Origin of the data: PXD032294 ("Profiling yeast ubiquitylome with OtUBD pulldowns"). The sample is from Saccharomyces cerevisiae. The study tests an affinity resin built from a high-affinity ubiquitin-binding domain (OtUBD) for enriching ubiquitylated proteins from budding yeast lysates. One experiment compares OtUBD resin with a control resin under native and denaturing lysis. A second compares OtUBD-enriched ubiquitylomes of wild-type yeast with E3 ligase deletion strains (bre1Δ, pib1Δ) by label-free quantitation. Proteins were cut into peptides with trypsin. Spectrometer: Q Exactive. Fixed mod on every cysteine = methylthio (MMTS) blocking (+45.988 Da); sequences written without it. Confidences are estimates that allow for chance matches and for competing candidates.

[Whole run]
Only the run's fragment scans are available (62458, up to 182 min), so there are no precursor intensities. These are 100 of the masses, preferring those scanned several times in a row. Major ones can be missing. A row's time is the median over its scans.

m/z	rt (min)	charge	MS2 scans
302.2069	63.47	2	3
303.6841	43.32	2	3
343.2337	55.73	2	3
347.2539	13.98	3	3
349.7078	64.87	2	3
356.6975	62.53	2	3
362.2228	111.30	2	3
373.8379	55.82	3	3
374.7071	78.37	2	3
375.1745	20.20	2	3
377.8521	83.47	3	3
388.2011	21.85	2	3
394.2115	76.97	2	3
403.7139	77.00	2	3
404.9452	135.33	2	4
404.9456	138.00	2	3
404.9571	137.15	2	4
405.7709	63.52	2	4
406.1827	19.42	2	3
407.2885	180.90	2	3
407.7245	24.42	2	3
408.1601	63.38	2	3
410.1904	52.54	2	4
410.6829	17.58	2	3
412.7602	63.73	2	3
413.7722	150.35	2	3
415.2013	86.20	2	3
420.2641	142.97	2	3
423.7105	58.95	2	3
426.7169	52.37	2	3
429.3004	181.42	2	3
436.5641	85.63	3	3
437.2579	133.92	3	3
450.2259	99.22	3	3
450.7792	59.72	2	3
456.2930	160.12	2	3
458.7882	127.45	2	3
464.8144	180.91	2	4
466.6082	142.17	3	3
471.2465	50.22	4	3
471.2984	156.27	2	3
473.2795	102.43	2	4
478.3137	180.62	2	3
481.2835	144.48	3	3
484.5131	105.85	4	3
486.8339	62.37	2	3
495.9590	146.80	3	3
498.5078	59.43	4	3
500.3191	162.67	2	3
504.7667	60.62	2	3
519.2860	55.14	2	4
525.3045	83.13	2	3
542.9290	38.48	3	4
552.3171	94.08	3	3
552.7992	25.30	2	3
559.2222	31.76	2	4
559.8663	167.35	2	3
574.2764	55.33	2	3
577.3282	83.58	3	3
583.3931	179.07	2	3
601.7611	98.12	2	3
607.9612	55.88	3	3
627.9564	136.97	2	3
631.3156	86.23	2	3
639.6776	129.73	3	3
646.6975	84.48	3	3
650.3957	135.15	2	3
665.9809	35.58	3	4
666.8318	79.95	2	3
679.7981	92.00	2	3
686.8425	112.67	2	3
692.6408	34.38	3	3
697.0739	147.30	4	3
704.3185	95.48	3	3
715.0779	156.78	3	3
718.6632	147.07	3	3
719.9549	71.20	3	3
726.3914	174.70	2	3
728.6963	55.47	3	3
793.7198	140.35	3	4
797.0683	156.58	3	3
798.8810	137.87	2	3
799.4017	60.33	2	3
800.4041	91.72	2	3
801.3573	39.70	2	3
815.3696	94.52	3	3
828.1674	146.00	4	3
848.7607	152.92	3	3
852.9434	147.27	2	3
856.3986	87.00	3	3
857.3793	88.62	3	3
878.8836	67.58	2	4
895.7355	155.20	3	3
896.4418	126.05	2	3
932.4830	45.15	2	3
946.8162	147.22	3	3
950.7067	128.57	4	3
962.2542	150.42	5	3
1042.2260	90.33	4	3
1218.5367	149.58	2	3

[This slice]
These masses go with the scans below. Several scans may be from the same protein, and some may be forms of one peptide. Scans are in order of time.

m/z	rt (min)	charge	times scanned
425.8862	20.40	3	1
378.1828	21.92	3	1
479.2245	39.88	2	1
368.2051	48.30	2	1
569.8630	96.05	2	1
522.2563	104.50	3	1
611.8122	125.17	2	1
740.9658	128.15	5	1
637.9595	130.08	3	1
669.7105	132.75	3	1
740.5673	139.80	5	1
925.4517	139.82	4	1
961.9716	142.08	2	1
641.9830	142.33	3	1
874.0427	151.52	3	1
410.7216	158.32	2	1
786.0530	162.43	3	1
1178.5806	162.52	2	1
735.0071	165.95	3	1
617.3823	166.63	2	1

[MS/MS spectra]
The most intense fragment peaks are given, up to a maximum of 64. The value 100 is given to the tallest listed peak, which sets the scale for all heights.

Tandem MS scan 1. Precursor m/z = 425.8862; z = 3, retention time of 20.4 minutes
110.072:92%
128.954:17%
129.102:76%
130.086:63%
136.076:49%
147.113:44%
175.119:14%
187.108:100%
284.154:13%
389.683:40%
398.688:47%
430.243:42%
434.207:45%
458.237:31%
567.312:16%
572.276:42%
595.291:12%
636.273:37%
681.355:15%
Call: RAETHNSAYVK
Certainty: 99%
Protein: Uncharacterized transporter YHL008C (YHL008C, P38750)
What each peak is: 147.113 -> y1 | 567.312 -> y5 | 681.355 -> y6 | 458.237 -> b4 | 595.291 -> b5 | 398.688 -> b7++ | 434.207 -> b8++ | 129.102 -> y1-H2O | 130.086 -> y1-NH3 | 389.683 -> b7-H2O++ | 430.243 -> a4 | 110.072 -> imm. H | 136.076 -> imm. Y

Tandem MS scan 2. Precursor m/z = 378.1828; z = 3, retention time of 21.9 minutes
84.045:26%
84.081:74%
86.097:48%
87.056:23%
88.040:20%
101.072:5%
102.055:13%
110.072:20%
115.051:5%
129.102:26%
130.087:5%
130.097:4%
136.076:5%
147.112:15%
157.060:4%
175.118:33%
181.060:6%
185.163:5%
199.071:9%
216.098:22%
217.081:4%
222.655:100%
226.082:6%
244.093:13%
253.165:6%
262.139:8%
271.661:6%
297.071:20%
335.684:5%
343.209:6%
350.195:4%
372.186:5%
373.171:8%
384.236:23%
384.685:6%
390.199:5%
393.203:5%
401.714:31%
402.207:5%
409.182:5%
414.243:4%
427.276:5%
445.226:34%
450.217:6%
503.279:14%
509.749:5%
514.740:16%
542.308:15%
Call: NESNEDIRR
Certainty: 99%
Protein: ADP-ribosylation factor guanine nucleotide-exchange factor SEC7 (SEC7, P11075)
What each peak is: 175.118 -> y1 | 222.655 -> y3++ | 401.714 -> y6++ | 445.226 -> y7++ | 509.749 -> y8++ | 244.093 -> b2 | 427.276 -> y3-NH3 | 542.308 -> y4-NH3 | 335.684 -> y5-H2O++ | 226.082 -> b2-H2O | 87.056 -> a1 | 216.098 -> a2 | 199.071 -> int. ES-H2O | 217.081 -> int. ES | 84.045 -> imm. E-H2O | 86.097 -> imm. L/I | 88.040 -> imm. D | 102.055 -> imm. E

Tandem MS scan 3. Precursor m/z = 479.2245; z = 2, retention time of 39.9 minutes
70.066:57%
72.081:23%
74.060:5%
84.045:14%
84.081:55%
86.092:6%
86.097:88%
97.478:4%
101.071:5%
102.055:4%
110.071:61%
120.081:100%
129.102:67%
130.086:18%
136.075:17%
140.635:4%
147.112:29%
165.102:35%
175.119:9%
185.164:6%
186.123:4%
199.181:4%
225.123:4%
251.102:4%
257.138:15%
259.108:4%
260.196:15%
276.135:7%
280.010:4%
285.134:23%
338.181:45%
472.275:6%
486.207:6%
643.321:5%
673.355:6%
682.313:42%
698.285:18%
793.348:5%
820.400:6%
Call: FQTQDYR
Certainty: 85%
Alternatives: none of these (prob. 15%)
Protein: THO complex subunit 2 (THO2, P53552)
What each peak is: 175.119 -> y1 | 338.181 -> y2 | 682.313 -> y5 | 276.135 -> b2 | 793.348 -> y6-NH3 | 259.108 -> b2-NH3 | 74.060 -> imm. T | 84.045 -> imm. Q-NH3 | 101.071 -> imm. Q | 120.081 -> imm. F | 136.075 -> imm. Y
Probably mixed in: HFSNPDLK (2+, m/z 479.24): 147.112 -> y1 | 260.196 -> y2 | 285.134 -> b2 | 472.275 -> y4 | 486.207 -> b4 | 673.355 -> y6 | 698.285 -> b6

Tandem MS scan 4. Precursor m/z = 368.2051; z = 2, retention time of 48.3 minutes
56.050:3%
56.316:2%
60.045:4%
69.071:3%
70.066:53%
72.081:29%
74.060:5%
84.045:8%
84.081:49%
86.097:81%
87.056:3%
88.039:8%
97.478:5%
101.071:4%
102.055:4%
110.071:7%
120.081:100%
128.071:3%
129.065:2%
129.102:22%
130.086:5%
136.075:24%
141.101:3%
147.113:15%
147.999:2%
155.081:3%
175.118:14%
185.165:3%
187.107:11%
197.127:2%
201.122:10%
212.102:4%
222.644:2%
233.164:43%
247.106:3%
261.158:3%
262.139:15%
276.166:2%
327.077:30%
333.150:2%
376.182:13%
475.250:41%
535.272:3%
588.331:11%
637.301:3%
Call: FIDGVGK
Certainty: 85%
Alternatives: none of these (prob. 15%)
Protein: Rho1 guanine nucleotide exchange factor TUS1 (TUS1, Q06412)
What each peak is: 147.113 -> y1 | 475.250 -> y5 | 588.331 -> y6 | 261.158 -> b2 | 376.182 -> b3 | 129.102 -> y1-H2O | 130.086 -> y1-NH3 | 187.107 -> y2-NH3 | 233.164 -> a2 | 72.081 -> imm. V | 84.081 -> imm. K-NH3 | 86.097 -> imm. L/I | 88.039 -> imm. D | 120.081 -> imm. F

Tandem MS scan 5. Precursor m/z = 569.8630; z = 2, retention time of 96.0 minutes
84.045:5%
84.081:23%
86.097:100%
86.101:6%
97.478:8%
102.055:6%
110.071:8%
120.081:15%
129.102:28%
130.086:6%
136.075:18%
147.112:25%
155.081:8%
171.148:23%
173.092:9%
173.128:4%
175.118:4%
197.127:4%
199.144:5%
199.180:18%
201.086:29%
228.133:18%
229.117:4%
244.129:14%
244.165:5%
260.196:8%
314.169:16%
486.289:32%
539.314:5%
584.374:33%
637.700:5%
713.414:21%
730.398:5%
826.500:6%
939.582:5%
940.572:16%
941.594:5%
Call: VVDKIPNLLK
Certainty: 98%
Protein: ADP-ribosylation factor guanine nucleotide-exchange factor SEC7 (SEC7, P11075)
What each peak is: 147.112 -> y1 | 260.196 -> y2 | 584.374 -> y5 | 940.572 -> y8 | 199.144 -> b2 | 314.169 -> b3 | 129.102 -> y1-H2O | 130.086 -> y1-NH3 | 171.148 -> a2 | 228.133 -> int. NL | 244.129 -> int. DK | 84.081 -> imm. K-NH3 | 86.097 -> imm. L/I

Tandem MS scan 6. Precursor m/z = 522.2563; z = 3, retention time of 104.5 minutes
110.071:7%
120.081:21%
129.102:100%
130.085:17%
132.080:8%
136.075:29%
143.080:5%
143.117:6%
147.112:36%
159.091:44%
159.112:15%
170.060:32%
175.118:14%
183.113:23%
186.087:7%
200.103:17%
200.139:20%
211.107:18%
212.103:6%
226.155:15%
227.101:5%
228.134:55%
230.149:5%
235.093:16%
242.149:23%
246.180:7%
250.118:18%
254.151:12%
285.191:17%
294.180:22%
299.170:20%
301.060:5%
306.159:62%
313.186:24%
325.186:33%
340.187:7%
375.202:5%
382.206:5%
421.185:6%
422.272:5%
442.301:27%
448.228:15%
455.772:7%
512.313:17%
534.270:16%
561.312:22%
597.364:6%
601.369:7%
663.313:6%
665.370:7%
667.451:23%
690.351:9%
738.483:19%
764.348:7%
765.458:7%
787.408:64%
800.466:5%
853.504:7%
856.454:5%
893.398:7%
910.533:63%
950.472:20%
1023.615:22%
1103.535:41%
Call: ICAKPLETELDMR
Certainty: 90%
Protein: ADP-ribosylation factor guanine nucleotide-exchange factor SEC7 (SEC7, P11075)
What each peak is: 175.118 -> y1 | 306.159 -> y2 | 421.185 -> y3 | 534.270 -> y4 | 663.313 -> y5 | 764.348 -> y6 | 893.398 -> y7 | 1103.535 -> y9 | 235.093 -> a2

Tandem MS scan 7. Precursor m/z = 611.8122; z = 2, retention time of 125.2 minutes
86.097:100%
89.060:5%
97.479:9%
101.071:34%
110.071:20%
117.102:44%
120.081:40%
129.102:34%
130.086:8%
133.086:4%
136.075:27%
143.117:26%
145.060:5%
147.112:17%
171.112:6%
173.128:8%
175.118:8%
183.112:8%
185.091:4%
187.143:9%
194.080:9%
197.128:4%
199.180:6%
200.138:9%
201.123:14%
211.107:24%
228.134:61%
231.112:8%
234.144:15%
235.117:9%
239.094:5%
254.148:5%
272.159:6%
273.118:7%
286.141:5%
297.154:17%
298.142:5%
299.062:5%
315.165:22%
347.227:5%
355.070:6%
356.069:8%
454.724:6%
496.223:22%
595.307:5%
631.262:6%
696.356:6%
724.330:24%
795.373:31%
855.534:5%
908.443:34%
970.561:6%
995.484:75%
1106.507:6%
Call: VQSLALDCLSK
Certainty: 99%
Protein: ADP-ribosylation factor guanine nucleotide-exchange factor SEC7 (SEC7, P11075)
What each peak is: 147.112 -> y1 | 234.144 -> y2 | 347.227 -> y3 | 496.223 -> y4 | 724.330 -> y6 | 795.373 -> y7 | 908.443 -> y8 | 454.724 -> y8++ | 995.484 -> y9 | 228.134 -> b2 | 315.165 -> b3 | 129.102 -> y1-H2O | 130.086 -> y1-NH3 | 1106.507 -> y10-NH3 | 211.107 -> b2-NH3 | 297.154 -> b3-H2O | 298.142 -> b3-NH3 | 200.138 -> a2 | 173.128 -> int. SL-CO | 183.112 -> int. SL-H2O | 201.123 -> int. SL | 254.148 -> int. SLA-H2O | 272.159 -> int. SLA | 86.097 -> imm. L/I | 101.071 -> imm. Q

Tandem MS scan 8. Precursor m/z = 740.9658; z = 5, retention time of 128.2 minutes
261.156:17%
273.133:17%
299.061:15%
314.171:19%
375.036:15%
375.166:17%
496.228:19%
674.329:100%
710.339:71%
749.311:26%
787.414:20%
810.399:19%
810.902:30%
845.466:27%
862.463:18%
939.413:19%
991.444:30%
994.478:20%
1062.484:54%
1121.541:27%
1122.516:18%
Call: GDREYQLEALTEM[+15.9949]LTGQKPTGPGGAASHLPNAMNK via the M+2 peak
Certainty: 60%
Alternatives: none of these (prob. 40%)
Protein: Protein transport protein SEC23 (SEC23, P15303), if the peptide is right
What each peak is: 261.156 -> y2 | 674.329 -> y6 | 787.414 -> y7 | 810.399 -> y17++ | 375.166 -> b6++ | 991.444 -> b8 | 496.228 -> b8++ | 1062.484 -> b9 | 994.478 -> y9-NH3 | 314.171 -> int. LEA | 810.902 -> y17++ isotope

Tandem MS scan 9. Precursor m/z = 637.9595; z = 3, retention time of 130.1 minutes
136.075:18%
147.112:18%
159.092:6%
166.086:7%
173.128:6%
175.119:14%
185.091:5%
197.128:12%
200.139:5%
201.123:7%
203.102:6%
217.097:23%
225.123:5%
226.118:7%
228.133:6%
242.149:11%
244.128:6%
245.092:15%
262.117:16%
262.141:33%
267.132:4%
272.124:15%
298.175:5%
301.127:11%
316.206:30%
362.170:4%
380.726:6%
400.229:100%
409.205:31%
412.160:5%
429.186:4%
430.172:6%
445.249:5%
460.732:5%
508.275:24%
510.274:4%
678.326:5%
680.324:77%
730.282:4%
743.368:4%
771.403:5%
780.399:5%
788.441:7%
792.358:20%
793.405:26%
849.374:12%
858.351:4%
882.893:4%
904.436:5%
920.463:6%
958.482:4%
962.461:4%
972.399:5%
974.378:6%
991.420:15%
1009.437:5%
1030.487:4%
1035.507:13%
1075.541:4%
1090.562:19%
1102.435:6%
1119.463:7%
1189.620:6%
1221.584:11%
Call: FNEYHWNQIGDVFDK
Certainty: 99%
Protein: ADP-ribosylation factor guanine nucleotide-exchange factor SEC7 (SEC7, P11075)
What each peak is: 147.112 -> y1 | 262.141 -> y2 | 409.205 -> y3 | 508.275 -> y4 | 680.324 -> y6 | 793.405 -> y7 | 1035.507 -> y9 | 1221.584 -> y10 | 882.893 -> y14++ | 262.117 -> b2 | 1119.463 -> b8 | 244.128 -> y2-H2O | 904.436 -> y8-NH3 | 245.092 -> b2-NH3 | 430.172 -> b6-H2O++ | 974.378 -> b7-NH3 | 1102.435 -> b8-NH3 | 242.149 -> int. QI | 272.124 -> int. GDV | 301.127 -> int. YH | 362.170 -> int. DVF | 429.186 -> int. WNQ | 136.075 -> imm. Y | 159.092 -> imm. W

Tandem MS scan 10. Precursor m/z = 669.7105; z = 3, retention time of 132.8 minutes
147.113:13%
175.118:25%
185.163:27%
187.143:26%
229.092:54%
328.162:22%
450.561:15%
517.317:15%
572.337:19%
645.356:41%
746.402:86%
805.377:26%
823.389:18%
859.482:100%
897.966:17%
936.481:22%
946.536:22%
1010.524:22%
Call: VIPPASPSQASILTEEVIR
Certainty: 90%
Protein: THO complex subunit 2 (THO2, P53552)
What each peak is: 175.118 -> y1 | 645.356 -> y5 | 746.402 -> y6 | 859.482 -> y7 | 897.966 -> y17++ | 185.163 -> a2

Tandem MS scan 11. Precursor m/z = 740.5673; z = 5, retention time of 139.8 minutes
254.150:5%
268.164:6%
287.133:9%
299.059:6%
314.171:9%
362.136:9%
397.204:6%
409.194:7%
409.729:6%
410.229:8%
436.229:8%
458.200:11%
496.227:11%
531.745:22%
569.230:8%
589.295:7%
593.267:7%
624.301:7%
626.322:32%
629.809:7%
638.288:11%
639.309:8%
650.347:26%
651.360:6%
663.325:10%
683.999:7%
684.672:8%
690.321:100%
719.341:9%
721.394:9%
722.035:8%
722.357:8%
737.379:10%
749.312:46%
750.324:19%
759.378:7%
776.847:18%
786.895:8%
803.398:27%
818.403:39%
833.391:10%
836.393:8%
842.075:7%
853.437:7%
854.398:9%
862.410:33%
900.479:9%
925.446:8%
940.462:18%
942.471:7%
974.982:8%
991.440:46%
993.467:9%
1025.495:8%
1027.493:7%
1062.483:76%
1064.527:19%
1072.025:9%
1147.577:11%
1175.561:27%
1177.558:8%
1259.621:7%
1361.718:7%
Call: GDREYQLEALTEMLTGQKPTGPGGAASHLPNAM[+15.9949]NK
Certainty: 90%
Protein: Protein transport protein SEC23 (SEC23, P15303)
What each peak is: 593.267 -> y5 | 690.321 -> y6 | 803.398 -> y7 | 940.462 -> y8 | 1027.493 -> y9 | 719.341 -> y15++ | 818.403 -> y17++ | 974.982 -> y20++ | 1025.495 -> y21++ | 683.999 -> y21+++ | 1147.577 -> y23++ | 842.075 -> y25+++ | 458.200 -> b4 | 749.312 -> b6 | 862.410 -> b7 | 991.440 -> b8 | 496.227 -> b8++ | 1062.483 -> b9 | 531.745 -> b9++ | 1175.561 -> b10 | 626.322 -> y6-CH4SO | 629.809 -> b11-H2O++ | 1072.025 -> b19-H2O++ | 925.446 -> precursor++++ | 287.133 -> int. TGQ | 314.171 -> int. LEA | 362.136 -> int. TEM

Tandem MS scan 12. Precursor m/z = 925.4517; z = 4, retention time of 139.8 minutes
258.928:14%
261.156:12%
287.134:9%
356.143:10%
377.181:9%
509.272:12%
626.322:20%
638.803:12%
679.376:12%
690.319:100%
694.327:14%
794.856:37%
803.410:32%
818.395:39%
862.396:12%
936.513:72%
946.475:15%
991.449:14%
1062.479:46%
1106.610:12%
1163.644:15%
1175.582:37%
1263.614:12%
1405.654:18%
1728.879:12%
The same neutral mass as scan 11, at another charge and at about the same time. The peaks in common include that scan's b7, b8, b9, b10, y6, y7 and y17++.
Call: GDREYQLEALTEMLTGQKPTGPGGAASHLPNAM[+15.9949]NK
Certainty: 90%
Protein: Protein transport protein SEC23 (SEC23, P15303)
What each peak is: 261.156 -> y2 | 690.319 -> y6 | 803.410 -> y7 | 818.395 -> y17++ | 946.475 -> y19++ | 862.396 -> b7 | 991.449 -> b8 | 1062.479 -> b9 | 1175.582 -> b10 | 638.803 -> b11++ | 1405.654 -> b12 | 626.322 -> y6-CH4SO | 694.327 -> b12-H2O++ | 287.134 -> int. TGQ

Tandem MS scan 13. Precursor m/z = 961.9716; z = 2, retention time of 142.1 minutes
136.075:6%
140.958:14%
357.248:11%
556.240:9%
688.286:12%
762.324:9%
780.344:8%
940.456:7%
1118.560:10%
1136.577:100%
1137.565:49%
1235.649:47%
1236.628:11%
Call: SDANSNVVPVGCLYTPLK
Certainty: 60%
Alternatives: none of these (prob. 40%)
Protein: Protein transport protein SEC23 (SEC23, P15303), if the peptide is right
What each peak is: 357.248 -> y3 | 940.456 -> y8 | 1136.577 -> y10 | 1235.649 -> y11 | 688.286 -> b7 | 1118.560 -> y10-H2O | 136.075 -> imm. Y

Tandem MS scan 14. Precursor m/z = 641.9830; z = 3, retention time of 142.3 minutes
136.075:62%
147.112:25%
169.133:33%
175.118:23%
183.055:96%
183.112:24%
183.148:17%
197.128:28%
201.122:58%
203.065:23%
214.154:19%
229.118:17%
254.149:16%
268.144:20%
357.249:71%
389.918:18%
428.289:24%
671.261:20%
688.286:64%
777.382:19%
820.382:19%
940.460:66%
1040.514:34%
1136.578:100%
Call: SDANSNVVPVGCLYTPLK via the M+1 peak
Certainty: 90%
Protein: Protein transport protein SEC23 (SEC23, P15303)
What each peak is: 147.112 -> y1 | 357.249 -> y3 | 940.460 -> y8 | 1136.578 -> y10 | 203.065 -> b2 | 688.286 -> b7 | 671.261 -> b7-NH3 | 169.133 -> int. VP-CO | 197.128 -> int. VP | 254.149 -> int. PVG | 136.075 -> imm. Y

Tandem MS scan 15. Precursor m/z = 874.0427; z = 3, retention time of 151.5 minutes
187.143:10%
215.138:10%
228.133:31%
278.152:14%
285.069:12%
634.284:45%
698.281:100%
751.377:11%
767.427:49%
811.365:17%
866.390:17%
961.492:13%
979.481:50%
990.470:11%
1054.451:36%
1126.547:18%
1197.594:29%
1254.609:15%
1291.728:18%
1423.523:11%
Call: VAAN[+0.9840]GHTVDIFAGCYDQIGM[+15.9949]SEMK
Certainty: 75%
Alternatives: VAAN[+0.9840]GHTVDIFAGCYDQIGMSEM[+15.9949]K (prob. 5%); none of these (prob. 20%)
Protein: Protein transport protein SEC23 (SEC23, P15303), if the peptide is right
What each peak is for the first candidate: 278.152 -> y2 | 698.281 -> y6 | 811.365 -> y7 | 1054.451 -> y9 | 1423.523 -> y12 | 751.377 -> b8 | 866.390 -> b9 | 979.481 -> b10 | 1126.547 -> b11 | 1197.594 -> b12 | 1254.609 -> b13 | 634.284 -> b7-H2O

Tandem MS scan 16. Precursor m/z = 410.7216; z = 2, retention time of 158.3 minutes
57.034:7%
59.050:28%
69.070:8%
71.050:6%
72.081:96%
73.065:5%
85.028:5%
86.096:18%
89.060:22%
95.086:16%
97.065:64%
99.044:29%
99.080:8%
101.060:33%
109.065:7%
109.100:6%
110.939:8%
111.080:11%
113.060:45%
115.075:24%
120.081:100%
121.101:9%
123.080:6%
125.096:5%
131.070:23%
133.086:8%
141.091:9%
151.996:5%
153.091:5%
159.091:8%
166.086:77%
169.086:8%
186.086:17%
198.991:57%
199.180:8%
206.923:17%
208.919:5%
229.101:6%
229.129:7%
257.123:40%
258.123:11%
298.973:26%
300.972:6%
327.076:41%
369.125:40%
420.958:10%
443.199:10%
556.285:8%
Call: NAAWLVF
Certainty: 95%
Protein: ADP-ribosylation factor 1 (ARF1, P11076)
What each peak is: 166.086 -> y1 | 186.086 -> b2 | 257.123 -> b3 | 443.199 -> b4 | 556.285 -> b5 | 229.129 -> a3 | 72.081 -> imm. V | 86.096 -> imm. L/I | 120.081 -> imm. F | 159.091 -> imm. W

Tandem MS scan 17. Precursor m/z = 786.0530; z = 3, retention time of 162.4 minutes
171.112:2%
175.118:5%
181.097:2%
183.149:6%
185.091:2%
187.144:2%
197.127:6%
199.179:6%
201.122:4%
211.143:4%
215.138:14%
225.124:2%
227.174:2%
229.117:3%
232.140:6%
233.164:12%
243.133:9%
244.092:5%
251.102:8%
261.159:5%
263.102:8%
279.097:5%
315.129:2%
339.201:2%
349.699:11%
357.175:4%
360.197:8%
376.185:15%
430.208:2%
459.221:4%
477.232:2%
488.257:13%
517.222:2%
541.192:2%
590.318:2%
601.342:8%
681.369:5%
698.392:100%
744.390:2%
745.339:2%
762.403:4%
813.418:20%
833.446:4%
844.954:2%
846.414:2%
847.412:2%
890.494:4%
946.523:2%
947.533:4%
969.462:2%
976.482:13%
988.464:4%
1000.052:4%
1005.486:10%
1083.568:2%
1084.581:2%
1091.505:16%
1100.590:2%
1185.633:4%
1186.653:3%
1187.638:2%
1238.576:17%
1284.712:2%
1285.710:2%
Call: LFDLTTANELFDYDPLQQGR
Certainty: 95%
Protein: ADP-ribosylation factor guanine nucleotide-exchange factor SEC7 (SEC7, P11075)
What each peak is: 175.118 -> y1 | 232.140 -> y2 | 360.197 -> y3 | 488.257 -> y4 | 601.342 -> y5 | 698.392 -> y6 | 349.699 -> y6++ | 813.418 -> y7 | 976.482 -> y8 | 1091.505 -> y9 | 1238.576 -> y10 | 261.159 -> b2 | 376.185 -> b3 | 590.318 -> b5 | 762.403 -> b7 | 1005.486 -> b9 | 681.369 -> y6-NH3 | 744.390 -> b7-H2O | 988.464 -> b9-NH3 | 233.164 -> a2 | 183.149 -> int. PL-CO | 187.144 -> int. LT-CO | 197.127 -> int. LT-H2O | 201.122 -> int. DL-CO | 211.143 -> int. PL | 215.138 -> int. LT | 225.124 -> int. EL-H2O | 229.117 -> int. DL | 243.133 -> int. EL | 244.092 -> int. NE | 251.102 -> int. DY-CO | 263.102 -> int. FD | 279.097 -> int. DY | 315.129 -> int. ANE | 339.201 -> int. PLQ | 357.175 -> int. NEL | 477.232 -> int. FDLT | 541.192 -> int. FDYD

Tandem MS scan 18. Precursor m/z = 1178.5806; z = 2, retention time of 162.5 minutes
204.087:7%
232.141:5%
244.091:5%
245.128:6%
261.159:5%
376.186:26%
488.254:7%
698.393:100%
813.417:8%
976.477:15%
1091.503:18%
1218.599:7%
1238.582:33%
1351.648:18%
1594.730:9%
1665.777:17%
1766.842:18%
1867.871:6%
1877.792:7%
The same neutral mass as scan 17, at another charge and at about the same time. Recurring here: that scan's b3, y2, y4, y6, y7, y8, y9 and y10.
Call: LFDLTTANELFDYDPLQQGR
Certainty: 99%
Protein: ADP-ribosylation factor guanine nucleotide-exchange factor SEC7 (SEC7, P11075)
What each peak is: 232.141 -> y2 | 488.254 -> y4 | 698.393 -> y6 | 813.417 -> y7 | 976.477 -> y8 | 1091.503 -> y9 | 1238.582 -> y10 | 1351.648 -> y11 | 1594.730 -> y13 | 1665.777 -> y14 | 1766.842 -> y15 | 1867.871 -> y16 | 261.159 -> b2 | 376.186 -> b3 | 244.091 -> int. NE

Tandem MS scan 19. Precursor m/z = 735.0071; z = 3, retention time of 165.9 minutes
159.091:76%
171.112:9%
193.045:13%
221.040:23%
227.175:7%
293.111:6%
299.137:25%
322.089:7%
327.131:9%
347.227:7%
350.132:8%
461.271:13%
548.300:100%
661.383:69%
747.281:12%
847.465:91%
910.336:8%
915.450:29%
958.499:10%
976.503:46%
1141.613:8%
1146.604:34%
Call: CATSGEGLYEGLEWLSNSLK
Certainty: 90%
Protein: ADP-ribosylation factor 1 (ARF1, P11076)
What each peak is: 347.227 -> y3 | 461.271 -> y4 | 548.300 -> y5 | 661.383 -> y6 | 847.465 -> y7 | 976.503 -> y8 | 1146.604 -> y10 | 221.040 -> b2 | 322.089 -> b3 | 958.499 -> y8-H2O | 747.281 -> b8-H2O | 910.336 -> b9-H2O | 193.045 -> a2 | 171.112 -> int. GL | 293.111 -> int. YE | 350.132 -> int. YEG | 159.091 -> imm. W

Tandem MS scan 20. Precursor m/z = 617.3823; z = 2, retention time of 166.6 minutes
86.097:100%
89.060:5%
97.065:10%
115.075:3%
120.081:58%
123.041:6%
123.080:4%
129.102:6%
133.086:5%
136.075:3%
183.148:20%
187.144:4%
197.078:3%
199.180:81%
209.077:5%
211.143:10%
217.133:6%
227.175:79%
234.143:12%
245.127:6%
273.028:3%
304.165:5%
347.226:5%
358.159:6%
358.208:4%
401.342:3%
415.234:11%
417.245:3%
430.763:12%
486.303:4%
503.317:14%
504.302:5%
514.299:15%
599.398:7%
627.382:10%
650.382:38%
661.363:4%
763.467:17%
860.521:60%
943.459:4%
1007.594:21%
Call: LLFPIFGVLSK
Certainty: 99%
Protein: ADP-ribosylation factor guanine nucleotide-exchange factor SEC7 (SEC7, P11075)
What each peak is: 234.143 -> y2 | 347.226 -> y3 | 503.317 -> y5 | 650.382 -> y6 | 763.467 -> y7 | 860.521 -> y8 | 430.763 -> y8++ | 1007.594 -> y9 | 504.302 -> y9++ | 227.175 -> b2 | 129.102 -> y1-H2O | 199.180 -> a2 | 183.148 -> int. PI-CO | 211.143 -> int. PI | 217.133 -> int. FP-CO | 245.127 -> int. FP | 304.165 -> int. FGV | 358.208 -> int. LFP | 415.234 -> int. PIFG | 417.245 -> int. IFGV | 514.299 -> int. PIFGV | 627.382 -> int. PIFGVL | 86.097 -> imm. L/I | 120.081 -> imm. F

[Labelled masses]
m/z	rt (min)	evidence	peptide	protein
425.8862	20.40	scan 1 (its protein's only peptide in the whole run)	RAETHNSAYVK	YHL008C (rests on one peptide)
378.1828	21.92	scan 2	NESNEDIRR	SEC7
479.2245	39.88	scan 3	FQTQDYR	THO2
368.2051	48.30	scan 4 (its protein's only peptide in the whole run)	FIDGVGK	TUS1 (rests on one peptide)
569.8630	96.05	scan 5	VVDKIPNLLK	SEC7
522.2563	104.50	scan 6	ICAKPLETELDMR	SEC7
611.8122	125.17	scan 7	VQSLALDCLSK	SEC7
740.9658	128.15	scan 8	GDREYQLEALTEM[+15.9949]LTGQKPTGPGGAASHLPNAMNK via the M+2 peak (uncertain)	SEC23, if the peptide is right
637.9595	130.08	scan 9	FNEYHWNQIGDVFDK	SEC7
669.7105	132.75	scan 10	VIPPASPSQASILTEEVIR	THO2
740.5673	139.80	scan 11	GDREYQLEALTEMLTGQKPTGPGGAASHLPNAM[+15.9949]NK	SEC23
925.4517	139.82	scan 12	GDREYQLEALTEMLTGQKPTGPGGAASHLPNAM[+15.9949]NK	SEC23
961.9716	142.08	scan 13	SDANSNVVPVGCLYTPLK (uncertain)	SEC23, if the peptide is right
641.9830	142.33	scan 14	SDANSNVVPVGCLYTPLK via the M+1 peak	SEC23
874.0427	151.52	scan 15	VAAN[+0.9840]GHTVDIFAGCYDQIGM[+15.9949]SEMK (uncertain)	SEC23, if the peptide is right
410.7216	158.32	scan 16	NAAWLVF	ARF1
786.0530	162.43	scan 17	LFDLTTANELFDYDPLQQGR	SEC7
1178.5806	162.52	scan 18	LFDLTTANELFDYDPLQQGR	SEC7
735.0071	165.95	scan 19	CATSGEGLYEGLEWLSNSLK	ARF1
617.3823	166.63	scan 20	LLFPIFGVLSK	SEC7

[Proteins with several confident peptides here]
- Scans 2, 5, 6, 7, 9, 17, 18 and 20: 7 peptides of ADP-ribosylation factor guanine nucleotide-exchange factor SEC7 (SEC7, P11075). These scans cover residues 291-301, 510-522, 1585-1595, 1675-1709, 1802-1810 and 1882-1891 of its 2009 residues.
- Scans 3 and 10: 2 peptides of THO complex subunit 2 (THO2, P53552). These scans cover residues 17-35 and 1548-1554 of its 1597 residues.
- Scans 11, 12 and 14: 2 peptides of Protein transport protein SEC23 (SEC23, P15303). These scans cover residues 24-41 and 184-218 of its 768 residues. Scans 8, 13 and 15 may belong here too.
- Scans 16 and 19: 2 peptides of ADP-ribosylation factor 1 (ARF1, P11076). These scans cover residues 118-124 and 159-178 of its 181 residues.